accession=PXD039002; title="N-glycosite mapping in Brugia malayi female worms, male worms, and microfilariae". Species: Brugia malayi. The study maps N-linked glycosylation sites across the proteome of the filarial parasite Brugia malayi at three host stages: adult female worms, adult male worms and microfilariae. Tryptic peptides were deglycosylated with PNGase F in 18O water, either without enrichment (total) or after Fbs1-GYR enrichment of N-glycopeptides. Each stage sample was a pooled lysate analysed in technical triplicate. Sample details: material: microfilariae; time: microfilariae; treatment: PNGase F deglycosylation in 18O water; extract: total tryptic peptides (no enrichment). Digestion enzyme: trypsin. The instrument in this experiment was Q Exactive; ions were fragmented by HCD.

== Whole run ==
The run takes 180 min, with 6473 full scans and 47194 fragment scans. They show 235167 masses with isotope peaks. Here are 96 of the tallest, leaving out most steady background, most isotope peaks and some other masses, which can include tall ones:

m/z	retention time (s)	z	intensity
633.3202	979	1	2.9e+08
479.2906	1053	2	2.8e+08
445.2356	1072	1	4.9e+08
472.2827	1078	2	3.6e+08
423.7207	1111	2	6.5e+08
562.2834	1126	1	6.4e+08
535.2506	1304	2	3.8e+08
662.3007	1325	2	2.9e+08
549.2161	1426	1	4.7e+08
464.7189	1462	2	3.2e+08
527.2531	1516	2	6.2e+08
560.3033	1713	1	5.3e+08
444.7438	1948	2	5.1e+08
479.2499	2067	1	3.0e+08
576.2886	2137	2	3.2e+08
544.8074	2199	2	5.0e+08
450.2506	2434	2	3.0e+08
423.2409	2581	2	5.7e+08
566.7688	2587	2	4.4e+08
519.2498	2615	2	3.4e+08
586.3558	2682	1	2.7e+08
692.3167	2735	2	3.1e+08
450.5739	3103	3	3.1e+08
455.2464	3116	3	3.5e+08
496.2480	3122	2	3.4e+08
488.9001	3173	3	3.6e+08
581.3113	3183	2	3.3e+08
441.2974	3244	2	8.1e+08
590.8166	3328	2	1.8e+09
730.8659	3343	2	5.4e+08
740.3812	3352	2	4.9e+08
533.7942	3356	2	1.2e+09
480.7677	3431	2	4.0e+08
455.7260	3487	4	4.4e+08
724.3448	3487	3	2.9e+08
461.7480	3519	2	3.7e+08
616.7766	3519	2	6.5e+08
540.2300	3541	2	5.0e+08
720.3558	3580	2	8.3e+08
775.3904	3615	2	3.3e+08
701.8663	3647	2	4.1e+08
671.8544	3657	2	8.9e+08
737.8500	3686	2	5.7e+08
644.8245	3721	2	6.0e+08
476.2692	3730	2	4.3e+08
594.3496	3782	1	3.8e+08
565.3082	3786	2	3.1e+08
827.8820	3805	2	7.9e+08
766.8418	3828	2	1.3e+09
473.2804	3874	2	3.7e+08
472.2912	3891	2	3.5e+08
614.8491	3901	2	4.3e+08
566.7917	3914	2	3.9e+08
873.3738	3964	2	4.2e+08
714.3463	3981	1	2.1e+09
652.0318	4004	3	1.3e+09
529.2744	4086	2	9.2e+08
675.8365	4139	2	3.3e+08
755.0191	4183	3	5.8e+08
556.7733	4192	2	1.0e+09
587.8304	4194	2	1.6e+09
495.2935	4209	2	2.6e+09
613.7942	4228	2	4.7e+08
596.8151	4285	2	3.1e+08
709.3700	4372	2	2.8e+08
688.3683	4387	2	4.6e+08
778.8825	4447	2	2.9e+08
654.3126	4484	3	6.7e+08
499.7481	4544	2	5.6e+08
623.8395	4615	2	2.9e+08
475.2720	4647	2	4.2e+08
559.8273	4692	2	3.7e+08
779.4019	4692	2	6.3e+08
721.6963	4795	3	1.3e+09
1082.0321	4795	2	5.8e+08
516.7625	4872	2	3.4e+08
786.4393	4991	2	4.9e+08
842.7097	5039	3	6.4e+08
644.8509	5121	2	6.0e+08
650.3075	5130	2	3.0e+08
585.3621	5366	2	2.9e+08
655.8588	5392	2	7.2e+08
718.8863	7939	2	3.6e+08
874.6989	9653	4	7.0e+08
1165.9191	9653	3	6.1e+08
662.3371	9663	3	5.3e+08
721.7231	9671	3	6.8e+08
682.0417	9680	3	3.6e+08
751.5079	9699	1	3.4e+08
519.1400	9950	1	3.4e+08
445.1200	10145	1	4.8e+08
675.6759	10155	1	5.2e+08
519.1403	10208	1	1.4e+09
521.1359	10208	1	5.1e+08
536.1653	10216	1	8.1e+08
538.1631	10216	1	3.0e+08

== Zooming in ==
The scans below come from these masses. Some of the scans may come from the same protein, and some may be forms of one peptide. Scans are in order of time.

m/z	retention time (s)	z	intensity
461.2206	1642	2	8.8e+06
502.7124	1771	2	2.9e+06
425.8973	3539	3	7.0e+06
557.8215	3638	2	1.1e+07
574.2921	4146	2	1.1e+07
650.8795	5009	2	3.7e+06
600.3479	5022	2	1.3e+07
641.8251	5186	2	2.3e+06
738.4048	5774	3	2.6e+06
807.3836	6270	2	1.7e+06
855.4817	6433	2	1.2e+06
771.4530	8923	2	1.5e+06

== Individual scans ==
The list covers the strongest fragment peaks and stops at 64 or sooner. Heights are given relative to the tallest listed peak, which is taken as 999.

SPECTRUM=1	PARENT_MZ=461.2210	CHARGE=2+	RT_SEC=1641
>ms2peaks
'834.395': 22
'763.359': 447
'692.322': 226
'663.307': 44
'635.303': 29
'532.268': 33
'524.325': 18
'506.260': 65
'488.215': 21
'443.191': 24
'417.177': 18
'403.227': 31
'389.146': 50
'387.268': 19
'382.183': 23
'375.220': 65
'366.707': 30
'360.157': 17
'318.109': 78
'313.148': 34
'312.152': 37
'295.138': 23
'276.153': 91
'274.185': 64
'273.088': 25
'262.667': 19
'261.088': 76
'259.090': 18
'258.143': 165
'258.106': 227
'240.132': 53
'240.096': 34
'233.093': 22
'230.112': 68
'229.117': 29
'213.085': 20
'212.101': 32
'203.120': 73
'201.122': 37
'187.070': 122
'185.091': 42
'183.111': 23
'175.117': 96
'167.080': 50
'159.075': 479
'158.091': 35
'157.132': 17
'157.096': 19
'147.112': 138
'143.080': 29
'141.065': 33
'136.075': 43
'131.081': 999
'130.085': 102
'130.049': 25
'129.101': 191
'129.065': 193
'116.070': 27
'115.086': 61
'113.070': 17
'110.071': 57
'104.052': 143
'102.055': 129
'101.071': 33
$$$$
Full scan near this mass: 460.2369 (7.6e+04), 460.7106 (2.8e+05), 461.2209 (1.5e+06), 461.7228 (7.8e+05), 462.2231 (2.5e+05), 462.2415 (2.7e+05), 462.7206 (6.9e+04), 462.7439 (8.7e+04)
Annotated peaks:
101.071 → int. AG-CO
102.055 → imm E
104.052 → imm M
115.086 → int. AA-CO
129.065 → int. AG
129.101 → y1-H2O
130.085 → y1-NH3
131.081 → a2
141.065 → b2-H2O
143.080 → int. AA
147.112 → y1
159.075 → b2
187.070 → int. GE
201.122 → int. VE-CO
212.101 → b3-H2O
229.117 → int. VE
230.112 → b3
233.093 → int. EM-CO
240.096 → int. AGE-H2O
258.106 → int. AGE
258.143 → y2-H2O
261.088 → int. EM
276.153 → y2
318.109 → int. GEM
360.157 → int. EMV
375.220 → y3
382.183 → y7²⁺
389.146 → int. AGEM
417.177 → int. GEMV
506.260 → y4
635.303 → y5
692.322 → y6
763.359 → y7
834.395 → y8
Proposed peptides:
  SAAGEMVEK: 99%
Source protein: Bm8877 (Bm8877, A0A0H5S2K4)

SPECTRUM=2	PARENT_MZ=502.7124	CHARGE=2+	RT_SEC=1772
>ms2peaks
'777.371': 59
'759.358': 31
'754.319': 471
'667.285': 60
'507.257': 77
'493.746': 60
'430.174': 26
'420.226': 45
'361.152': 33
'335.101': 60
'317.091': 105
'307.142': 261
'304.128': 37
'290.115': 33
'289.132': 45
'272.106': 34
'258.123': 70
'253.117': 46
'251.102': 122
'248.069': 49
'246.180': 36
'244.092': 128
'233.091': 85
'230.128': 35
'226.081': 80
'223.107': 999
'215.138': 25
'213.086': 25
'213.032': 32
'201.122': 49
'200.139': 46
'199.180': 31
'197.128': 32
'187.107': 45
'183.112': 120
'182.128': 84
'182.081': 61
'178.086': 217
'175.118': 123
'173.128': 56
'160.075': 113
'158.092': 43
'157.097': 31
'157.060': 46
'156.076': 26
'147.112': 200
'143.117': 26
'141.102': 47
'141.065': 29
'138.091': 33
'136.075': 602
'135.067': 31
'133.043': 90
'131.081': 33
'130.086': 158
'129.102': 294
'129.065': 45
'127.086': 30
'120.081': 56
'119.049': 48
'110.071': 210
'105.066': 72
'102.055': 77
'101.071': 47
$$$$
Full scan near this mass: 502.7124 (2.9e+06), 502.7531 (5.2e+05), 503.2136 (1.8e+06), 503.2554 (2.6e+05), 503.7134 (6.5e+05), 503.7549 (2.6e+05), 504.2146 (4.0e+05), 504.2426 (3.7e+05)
Annotated peaks:
129.102 → y1-H2O
130.086 → y1-NH3
133.043 → imm C(cam)
136.075 → imm Y
147.112 → y1
173.128 → int. SI-CO
183.112 → int. SI-H2O
201.122 → int. SI
223.107 → a2
233.091 → b2-H2O
248.069 → int. SC[Carbamidomethyl]
251.102 → b2
289.132 → y2-H2O
290.115 → y2-NH3
307.142 → y2
317.091 → int. SC[Carbamidomethyl]S-H2O
335.101 → int. SC[Carbamidomethyl]S
361.152 → int. C[Carbamidomethyl]SI
420.226 → y3
507.257 → y4
667.285 → y5
754.319 → y6
Proposed peptides:
  SYSC[Carbamidomethyl]SIC[Carbamidomethyl]K: 99%
Source protein: C2H2-type domain-containing protein (Bm17153, A0A4E9G3L5)

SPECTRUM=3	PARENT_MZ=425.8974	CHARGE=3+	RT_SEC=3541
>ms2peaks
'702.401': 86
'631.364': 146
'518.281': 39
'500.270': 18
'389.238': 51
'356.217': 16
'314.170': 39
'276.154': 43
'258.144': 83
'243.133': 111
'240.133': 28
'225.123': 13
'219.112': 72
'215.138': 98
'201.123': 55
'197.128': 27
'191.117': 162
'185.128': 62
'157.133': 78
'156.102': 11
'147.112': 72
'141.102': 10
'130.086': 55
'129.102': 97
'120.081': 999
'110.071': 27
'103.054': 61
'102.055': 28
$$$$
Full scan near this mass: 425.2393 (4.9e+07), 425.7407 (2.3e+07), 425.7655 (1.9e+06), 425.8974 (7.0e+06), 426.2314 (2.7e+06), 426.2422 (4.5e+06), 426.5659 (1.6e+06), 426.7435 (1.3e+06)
Annotated peaks:
102.055 → imm E
120.081 → imm F
129.102 → y1-H2O
130.086 → y1-NH3
147.112 → y1
157.133 → a2
185.128 → b2
201.123 → int. VT
215.138 → int. EI-CO
225.123 → int. EI-H2O
243.133 → int. EI
258.144 → y2-H2O
276.154 → y2
389.238 → y3
500.270 → y4-H2O
518.281 → y4
Proposed peptides:
  LAPEFVTEIEK: 80%
  none of these: 20%

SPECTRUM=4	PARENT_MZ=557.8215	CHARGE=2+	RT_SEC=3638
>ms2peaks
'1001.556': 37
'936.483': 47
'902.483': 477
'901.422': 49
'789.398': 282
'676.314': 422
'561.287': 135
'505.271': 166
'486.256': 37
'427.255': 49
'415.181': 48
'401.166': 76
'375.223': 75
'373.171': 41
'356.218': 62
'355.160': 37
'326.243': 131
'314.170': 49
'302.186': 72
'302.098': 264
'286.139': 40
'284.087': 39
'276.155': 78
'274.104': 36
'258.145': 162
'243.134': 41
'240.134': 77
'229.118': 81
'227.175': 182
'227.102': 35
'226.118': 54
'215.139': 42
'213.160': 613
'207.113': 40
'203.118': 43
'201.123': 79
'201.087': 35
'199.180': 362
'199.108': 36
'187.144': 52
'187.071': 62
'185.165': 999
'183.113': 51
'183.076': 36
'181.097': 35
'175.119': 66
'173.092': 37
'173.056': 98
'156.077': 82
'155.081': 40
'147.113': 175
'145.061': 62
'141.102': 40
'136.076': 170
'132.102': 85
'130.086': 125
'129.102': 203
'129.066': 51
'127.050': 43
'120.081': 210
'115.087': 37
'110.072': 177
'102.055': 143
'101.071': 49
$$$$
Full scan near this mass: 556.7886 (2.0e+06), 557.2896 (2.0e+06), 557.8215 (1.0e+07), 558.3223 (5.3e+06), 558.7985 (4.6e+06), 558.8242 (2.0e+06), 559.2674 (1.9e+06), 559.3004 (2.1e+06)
Annotated peaks:
102.055 → imm E
129.102 → y1-H2O
130.086 → y1-NH3
145.061 → int. N[Deamidated]G-CO
147.113 → y1
173.056 → int. N[Deamidated]G
185.165 → a2
187.071 → int. GE
199.180 → int. LL-CO
201.123 → int. LN[Deamidated]-CO
213.160 → b2
227.175 → int. LL
229.118 → int. LN[Deamidated]
258.145 → y2-H2O
276.155 → y2
284.087 → int. N[Deamidated]GE-H2O
286.139 → int. LN[Deamidated]G
302.098 → int. N[Deamidated]GE
326.243 → b3
375.223 → y3
401.166 → int. N[Deamidated]GEV
415.181 → int. LN[Deamidated]GE
486.256 → y4-H2O
561.287 → y5
676.314 → y6
789.398 → y7
902.483 → y8
1001.556 → y9
Proposed peptides:
  IVLLN[Deamidated]GEVEK: 99%
Source protein: Bm9558, isoform e (Bm9558, A0A1I9G1G7)

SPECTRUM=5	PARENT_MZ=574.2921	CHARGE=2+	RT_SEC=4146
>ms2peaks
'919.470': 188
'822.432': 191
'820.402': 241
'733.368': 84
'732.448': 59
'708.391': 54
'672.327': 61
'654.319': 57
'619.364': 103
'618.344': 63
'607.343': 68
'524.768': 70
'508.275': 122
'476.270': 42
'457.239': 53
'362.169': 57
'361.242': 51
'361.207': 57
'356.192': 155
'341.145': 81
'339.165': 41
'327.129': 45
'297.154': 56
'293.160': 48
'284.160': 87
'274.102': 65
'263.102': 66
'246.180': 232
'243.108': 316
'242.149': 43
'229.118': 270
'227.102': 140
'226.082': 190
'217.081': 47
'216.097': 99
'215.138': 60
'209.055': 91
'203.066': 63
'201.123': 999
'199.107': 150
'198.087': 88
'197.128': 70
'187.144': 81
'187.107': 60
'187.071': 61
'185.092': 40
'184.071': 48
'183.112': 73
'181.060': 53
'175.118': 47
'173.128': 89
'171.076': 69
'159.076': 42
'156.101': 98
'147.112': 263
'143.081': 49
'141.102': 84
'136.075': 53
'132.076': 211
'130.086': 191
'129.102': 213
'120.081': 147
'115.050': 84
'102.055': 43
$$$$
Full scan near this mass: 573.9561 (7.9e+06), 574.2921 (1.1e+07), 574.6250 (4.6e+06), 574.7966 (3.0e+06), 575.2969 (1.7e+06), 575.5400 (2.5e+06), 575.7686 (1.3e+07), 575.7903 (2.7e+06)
Annotated peaks:
129.102 → y1-H2O
130.086 → y1-NH3
147.112 → y1
201.123 → a2
229.118 → b2
274.102 → int. SDA
361.242 → y3
476.270 → y4
618.344 → y6
733.368 → y7
820.402 → y8
919.470 → y9
Proposed peptides:
  DIVSDAADTIK: 90%
Source protein: Bm8877 (Bm8877, A0A0H5S2K4)
Likely co-fragmented peptide: NQLTTNPENTVFDVK (3+), giving b2 243.108, y2 246.180, b3 356.192, y3 361.207, b4 457.239, y4 508.275, y5 607.343, b6 672.327, y6 708.391, y7 822.432

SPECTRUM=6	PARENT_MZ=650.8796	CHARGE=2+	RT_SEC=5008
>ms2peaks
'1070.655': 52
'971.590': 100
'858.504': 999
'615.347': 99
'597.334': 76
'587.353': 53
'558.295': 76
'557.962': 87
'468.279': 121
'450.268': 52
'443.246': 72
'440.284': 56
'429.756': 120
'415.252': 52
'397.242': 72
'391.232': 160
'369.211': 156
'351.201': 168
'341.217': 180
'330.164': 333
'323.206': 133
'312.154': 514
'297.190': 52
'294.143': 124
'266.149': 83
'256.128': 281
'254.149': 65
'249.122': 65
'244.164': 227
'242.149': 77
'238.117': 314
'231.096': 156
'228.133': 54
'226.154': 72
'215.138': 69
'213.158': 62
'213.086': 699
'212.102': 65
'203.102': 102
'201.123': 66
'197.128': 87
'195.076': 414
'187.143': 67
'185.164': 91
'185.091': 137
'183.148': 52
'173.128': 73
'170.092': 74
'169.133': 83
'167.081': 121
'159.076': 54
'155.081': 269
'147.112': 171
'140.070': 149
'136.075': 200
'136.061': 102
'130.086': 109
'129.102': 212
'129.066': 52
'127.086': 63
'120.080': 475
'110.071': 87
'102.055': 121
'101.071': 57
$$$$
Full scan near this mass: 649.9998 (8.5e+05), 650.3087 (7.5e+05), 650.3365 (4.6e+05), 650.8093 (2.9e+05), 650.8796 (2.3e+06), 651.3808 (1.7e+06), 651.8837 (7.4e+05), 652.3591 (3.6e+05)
Annotated peaks:
102.055 → a1
120.080 → imm F
127.086 → int. PG-CO
129.102 → y1-H2O
130.086 → y1-NH3
147.112 → y1
155.081 → int. PG
159.076 → int. GT
173.128 → int. TV-CO
185.164 → int. VI-CO
187.143 → int. TI-CO
197.128 → int. TI-H2O
201.123 → int. TV
203.102 → a2
213.086 → b2-H2O
213.158 → int. VI
215.138 → int. TI
226.154 → y2-H2O
231.096 → b2
238.117 → int. PGT-H2O
244.164 → y2
256.128 → int. PGT
312.154 → b3-H2O
330.164 → b3
369.211 → int. IPGT
391.232 → y3
415.252 → a4
429.756 → y8²⁺
443.246 → b4
468.279 → int. PGTIV
615.347 → int. PGTIVF
858.504 → y8
971.590 → y9
1070.655 → y10
Proposed peptides:
  ETVIPGTIVFPK: 99%
Source protein: Bm6179 (Bm6179, A0A0J9XVM0)

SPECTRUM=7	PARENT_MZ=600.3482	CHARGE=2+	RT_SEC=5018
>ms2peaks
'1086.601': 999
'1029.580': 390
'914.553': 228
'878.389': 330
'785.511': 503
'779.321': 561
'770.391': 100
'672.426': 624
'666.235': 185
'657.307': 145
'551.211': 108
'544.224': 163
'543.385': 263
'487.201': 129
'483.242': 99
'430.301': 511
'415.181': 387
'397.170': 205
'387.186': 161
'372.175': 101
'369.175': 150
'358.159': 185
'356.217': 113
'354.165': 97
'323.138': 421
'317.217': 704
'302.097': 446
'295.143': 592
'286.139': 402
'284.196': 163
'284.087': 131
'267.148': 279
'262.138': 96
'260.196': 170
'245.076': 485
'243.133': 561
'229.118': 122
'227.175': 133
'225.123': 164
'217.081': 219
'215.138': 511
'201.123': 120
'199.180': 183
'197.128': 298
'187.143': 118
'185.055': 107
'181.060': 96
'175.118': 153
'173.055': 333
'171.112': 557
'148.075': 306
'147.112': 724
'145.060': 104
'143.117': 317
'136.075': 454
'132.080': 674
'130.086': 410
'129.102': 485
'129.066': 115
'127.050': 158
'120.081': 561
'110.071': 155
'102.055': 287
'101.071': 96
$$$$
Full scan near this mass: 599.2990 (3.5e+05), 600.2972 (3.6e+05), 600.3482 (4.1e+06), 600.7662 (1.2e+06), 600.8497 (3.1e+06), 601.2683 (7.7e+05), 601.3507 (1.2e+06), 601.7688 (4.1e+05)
Annotated peaks:
102.055 → imm E
129.102 → y1-H2O
130.086 → y1-NH3
147.112 → y1
201.123 → a2
229.118 → b2
284.196 → int. IAV
286.139 → b3
317.217 → y3
354.165 → int. EQ[Deamidated]L-H2O
356.217 → int. Q[Deamidated]LL
372.175 → int. EQ[Deamidated]L
387.186 → a4
397.170 → b4-H2O
415.181 → b4
430.301 → y4
543.385 → y5
544.224 → b5
657.307 → b6
770.391 → b7
785.511 → y7
914.553 → y8
Proposed peptides:
  DIGEQ[Deamidated]LLIAVK: 99%
Source protein: Bm9558, isoform e (Bm9558, A0A1I9G1G7)

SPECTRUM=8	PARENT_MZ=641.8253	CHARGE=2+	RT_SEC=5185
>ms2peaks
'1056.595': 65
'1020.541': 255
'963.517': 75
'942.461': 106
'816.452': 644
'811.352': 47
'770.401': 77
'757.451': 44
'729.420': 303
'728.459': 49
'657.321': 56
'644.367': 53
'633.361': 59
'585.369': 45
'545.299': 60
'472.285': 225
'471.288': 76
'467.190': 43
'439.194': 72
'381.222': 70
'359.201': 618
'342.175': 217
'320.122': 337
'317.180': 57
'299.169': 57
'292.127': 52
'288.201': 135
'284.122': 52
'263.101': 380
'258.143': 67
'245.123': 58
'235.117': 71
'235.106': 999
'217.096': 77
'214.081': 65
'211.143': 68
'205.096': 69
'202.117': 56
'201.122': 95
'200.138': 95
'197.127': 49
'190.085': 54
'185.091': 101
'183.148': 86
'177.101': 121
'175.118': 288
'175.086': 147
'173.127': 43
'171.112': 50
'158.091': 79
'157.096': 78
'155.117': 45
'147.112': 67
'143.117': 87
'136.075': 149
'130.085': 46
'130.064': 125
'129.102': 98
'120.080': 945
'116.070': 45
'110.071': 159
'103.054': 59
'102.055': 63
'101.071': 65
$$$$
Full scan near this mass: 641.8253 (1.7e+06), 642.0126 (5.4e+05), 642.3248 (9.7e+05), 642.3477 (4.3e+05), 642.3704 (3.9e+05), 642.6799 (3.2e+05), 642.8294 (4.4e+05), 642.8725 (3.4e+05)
Annotated peaks:
120.080 → imm F
143.117 → int. GI-CO
157.096 → int. PS-CO
158.091 → y1-NH3
171.112 → int. GI
175.118 → y1
177.101 → int. FG-CO
183.148 → int. IP-CO
185.091 → int. PS
205.096 → int. FG
211.143 → int. IP
235.106 → a2
245.123 → y2-NH3
258.143 → int. SGI
263.101 → b2
292.127 → a3
320.122 → b3
342.175 → y3-NH3
359.201 → y3
439.194 → a4
467.190 → b4
472.285 → y4
585.369 → y5
729.420 → y7
811.352 → b8
816.452 → y8
963.517 → y9
1020.541 → y10
Proposed peptides:
  DFGFSSGIIPSR: 99%
Source protein: Bm9558, isoform e (Bm9558, A0A1I9G1G7)

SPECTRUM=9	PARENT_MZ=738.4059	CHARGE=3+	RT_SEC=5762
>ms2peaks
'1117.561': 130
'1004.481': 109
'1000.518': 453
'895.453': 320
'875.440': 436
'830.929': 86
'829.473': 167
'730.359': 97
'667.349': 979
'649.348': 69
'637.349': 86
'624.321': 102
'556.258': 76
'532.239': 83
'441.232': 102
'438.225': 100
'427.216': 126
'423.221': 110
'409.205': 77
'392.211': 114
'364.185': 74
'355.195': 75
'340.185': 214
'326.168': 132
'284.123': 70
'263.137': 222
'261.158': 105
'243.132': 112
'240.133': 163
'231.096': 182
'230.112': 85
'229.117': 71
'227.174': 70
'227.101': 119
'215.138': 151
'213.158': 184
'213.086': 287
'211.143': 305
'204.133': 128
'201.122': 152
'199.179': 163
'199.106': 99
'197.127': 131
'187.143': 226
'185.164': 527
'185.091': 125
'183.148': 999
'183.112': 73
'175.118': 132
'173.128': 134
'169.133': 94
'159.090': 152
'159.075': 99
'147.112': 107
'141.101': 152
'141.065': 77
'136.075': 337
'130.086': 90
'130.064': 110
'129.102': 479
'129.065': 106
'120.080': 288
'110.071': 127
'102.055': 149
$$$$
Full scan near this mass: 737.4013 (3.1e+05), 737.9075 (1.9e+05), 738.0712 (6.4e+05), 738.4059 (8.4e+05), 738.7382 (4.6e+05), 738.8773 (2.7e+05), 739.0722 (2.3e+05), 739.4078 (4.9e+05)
Annotated peaks:
102.055 → imm E
129.102 → y1-H2O
130.086 → y1-NH3
147.112 → y1
185.164 → a2
204.133 → y2
213.158 → b2
340.185 → int. PIE
355.195 → int. PEK
392.211 → y4
438.225 → y8²⁺
441.232 → int. PIET
649.348 → y6
667.349 → y18³⁺
830.929 → y15²⁺
875.440 → y8
895.453 → y16²⁺
1000.518 → y18²⁺
1004.481 → y9
1117.561 → y10
Proposed peptides:
  LVPIETLTEVIEPEKESTGK picked at isotope +1: 99%
Source protein: C2H2-type domain-containing protein (Bm17153, A0A4E9G3L5)

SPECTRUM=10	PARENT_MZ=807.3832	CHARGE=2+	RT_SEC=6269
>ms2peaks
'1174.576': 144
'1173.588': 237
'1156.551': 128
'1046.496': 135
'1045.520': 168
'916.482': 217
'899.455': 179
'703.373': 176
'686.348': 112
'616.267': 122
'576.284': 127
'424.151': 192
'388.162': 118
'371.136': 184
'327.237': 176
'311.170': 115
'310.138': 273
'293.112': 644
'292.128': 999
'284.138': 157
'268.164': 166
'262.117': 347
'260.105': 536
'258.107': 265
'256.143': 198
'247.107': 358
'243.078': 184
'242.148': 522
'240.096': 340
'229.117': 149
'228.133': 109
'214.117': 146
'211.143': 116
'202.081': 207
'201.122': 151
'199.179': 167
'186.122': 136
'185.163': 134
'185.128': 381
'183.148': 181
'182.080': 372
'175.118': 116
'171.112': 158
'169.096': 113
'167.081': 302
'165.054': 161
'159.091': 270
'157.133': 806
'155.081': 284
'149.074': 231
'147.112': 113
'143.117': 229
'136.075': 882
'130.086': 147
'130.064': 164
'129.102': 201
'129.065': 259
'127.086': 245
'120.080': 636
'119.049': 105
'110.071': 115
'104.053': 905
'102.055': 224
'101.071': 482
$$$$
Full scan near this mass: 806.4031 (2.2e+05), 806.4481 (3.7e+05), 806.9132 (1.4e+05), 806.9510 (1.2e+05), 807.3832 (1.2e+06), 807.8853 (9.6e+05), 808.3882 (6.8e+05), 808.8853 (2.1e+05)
Annotated peaks: nothing assigned
Proposed peptides: none found

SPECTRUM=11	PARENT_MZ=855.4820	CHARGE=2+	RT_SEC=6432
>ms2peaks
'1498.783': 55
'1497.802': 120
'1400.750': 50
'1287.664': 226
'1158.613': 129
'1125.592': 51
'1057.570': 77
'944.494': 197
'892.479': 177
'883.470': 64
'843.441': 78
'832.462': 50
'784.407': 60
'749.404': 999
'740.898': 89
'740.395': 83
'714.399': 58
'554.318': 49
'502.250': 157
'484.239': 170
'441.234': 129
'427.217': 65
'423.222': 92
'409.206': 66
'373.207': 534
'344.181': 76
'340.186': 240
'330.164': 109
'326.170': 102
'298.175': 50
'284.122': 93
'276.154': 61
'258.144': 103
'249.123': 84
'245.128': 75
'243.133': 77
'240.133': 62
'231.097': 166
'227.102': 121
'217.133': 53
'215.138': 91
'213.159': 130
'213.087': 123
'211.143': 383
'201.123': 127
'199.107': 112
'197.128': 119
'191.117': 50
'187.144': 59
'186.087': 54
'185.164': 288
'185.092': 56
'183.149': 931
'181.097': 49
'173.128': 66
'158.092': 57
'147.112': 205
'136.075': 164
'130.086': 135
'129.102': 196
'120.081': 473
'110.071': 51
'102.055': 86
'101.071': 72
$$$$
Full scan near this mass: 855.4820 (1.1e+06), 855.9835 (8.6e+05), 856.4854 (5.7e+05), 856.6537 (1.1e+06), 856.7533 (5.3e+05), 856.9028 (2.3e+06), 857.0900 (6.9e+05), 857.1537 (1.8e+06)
Annotated peaks:
102.055 → imm E
129.102 → y1-H2O
130.086 → y1-NH3
147.112 → y1
183.149 → int. PI-CO
185.164 → a2
187.144 → int. TL-CO
197.128 → int. VP
199.107 → int. EP-CO
211.143 → int. PI
213.087 → int. ET-H2O
213.159 → b2
215.138 → int. TL
227.102 → int. EP
231.097 → int. ET
243.133 → int. IE
258.144 → y2-H2O
276.154 → y2
326.170 → int. IET-H2O
330.164 → int. TEV
340.186 → int. PIE
344.181 → int. IET
373.207 → y3
441.234 → int. PIET
484.239 → y4-H2O
502.250 → y4
554.318 → int. PIETL
714.399 → y6
740.395 → y13-H2O²⁺
740.898 → y13-H2O²⁺ iso1
749.404 → y13²⁺
843.441 → y7
944.494 → y8
1057.570 → y9
1158.613 → y10
1287.664 → y11
1400.750 → y12
1497.802 → y13
Proposed peptides:
  LVPIETLTEVIEPEK: 99%
Source protein: C2H2-type domain-containing protein (Bm17153, A0A4E9G3L5)

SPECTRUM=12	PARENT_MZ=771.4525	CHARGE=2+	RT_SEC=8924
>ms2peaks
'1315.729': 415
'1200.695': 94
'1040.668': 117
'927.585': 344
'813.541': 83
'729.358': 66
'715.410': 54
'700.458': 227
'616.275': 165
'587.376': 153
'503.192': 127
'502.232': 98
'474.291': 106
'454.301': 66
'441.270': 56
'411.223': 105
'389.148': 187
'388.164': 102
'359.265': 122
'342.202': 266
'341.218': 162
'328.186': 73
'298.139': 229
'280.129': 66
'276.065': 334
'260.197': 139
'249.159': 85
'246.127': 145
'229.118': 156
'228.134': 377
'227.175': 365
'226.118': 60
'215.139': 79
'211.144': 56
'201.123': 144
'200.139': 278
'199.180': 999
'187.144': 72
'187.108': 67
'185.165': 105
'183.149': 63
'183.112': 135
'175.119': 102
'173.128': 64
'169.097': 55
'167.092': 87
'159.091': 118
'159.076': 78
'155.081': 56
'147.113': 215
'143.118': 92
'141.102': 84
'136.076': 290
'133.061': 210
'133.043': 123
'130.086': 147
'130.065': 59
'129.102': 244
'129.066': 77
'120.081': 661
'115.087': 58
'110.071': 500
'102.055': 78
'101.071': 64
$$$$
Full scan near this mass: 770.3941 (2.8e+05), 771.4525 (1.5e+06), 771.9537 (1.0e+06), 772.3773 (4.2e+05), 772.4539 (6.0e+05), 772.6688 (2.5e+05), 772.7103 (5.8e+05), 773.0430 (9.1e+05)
Annotated peaks:
129.102 → y1-H2O
130.086 → y1-NH3
133.043 → imm C(cam)
147.113 → y1
199.180 → a2
227.175 → b2
260.197 → y2
328.186 → int. IDV
341.218 → int. INI
342.202 → b3
359.265 → y3
388.164 → int. C[Carbamidomethyl]IN
389.148 → int. IDC[Carbamidomethyl]
441.270 → int. IIDV
454.301 → int. INII
474.291 → y4
502.232 → b4
503.192 → int. DC[Carbamidomethyl]IN
587.376 → y5
700.458 → y6
729.358 → b6
813.541 → y7
927.585 → y8
1040.668 → y9
1200.695 → y10
1315.729 → y11
Proposed peptides:
  IIDC[Carbamidomethyl]INIIIDVLK: 99%
Source protein: Bm9558, isoform e (Bm9558, A0A1I9G1G7)

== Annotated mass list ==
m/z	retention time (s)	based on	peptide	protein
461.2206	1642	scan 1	SAAGEMVEK	Bm8877 (A0A0H5S2K4)
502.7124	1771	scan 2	SYSC[Carbamidomethyl]SIC[Carbamidomethyl]K	C2H2-type domain-containing protein (A0A4E9G3L5)
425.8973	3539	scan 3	LAPEFVTEIEK (uncertain)	-
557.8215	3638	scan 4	IVLLN[Deamidated]GEVEK	Bm9558, isoform e (A0A1I9G1G7)
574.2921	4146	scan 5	DIVSDAADTIK	Bm8877 (A0A0H5S2K4)
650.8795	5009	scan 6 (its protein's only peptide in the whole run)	ETVIPGTIVFPK	Bm6179 (A0A0J9XVM0) (rests on one peptide)
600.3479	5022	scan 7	DIGEQ[Deamidated]LLIAVK	Bm9558, isoform e (A0A1I9G1G7)
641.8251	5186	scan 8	DFGFSSGIIPSR	Bm9558, isoform e (A0A1I9G1G7)
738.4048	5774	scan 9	LVPIETLTEVIEPEKESTGK picked at isotope +1	C2H2-type domain-containing protein (A0A4E9G3L5)
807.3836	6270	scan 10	unknown	-
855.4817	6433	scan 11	LVPIETLTEVIEPEK	C2H2-type domain-containing protein (A0A4E9G3L5)
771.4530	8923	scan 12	IIDC[Carbamidomethyl]INIIIDVLK	Bm9558, isoform e (A0A1I9G1G7)

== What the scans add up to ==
- Scans 1 and 5: 2 peptides of Bm8877 (Bm8877, A0A0H5S2K4). These scans cover residues 7-17 and 43-51 of its 70 residues.
- Scans 2, 9 and 11: 3 peptides of C2H2-type domain-containing protein (Bm17153, A0A4E9G3L5). These scans cover residues 76-95 and 261-268 of its 729 residues.
- Scans 4, 7, 8 and 12: 4 peptides of Bm9558, isoform e (Bm9558, A0A1I9G1G7). These scans cover residues 38-48, 231-253 and 295-306 of its 411 residues.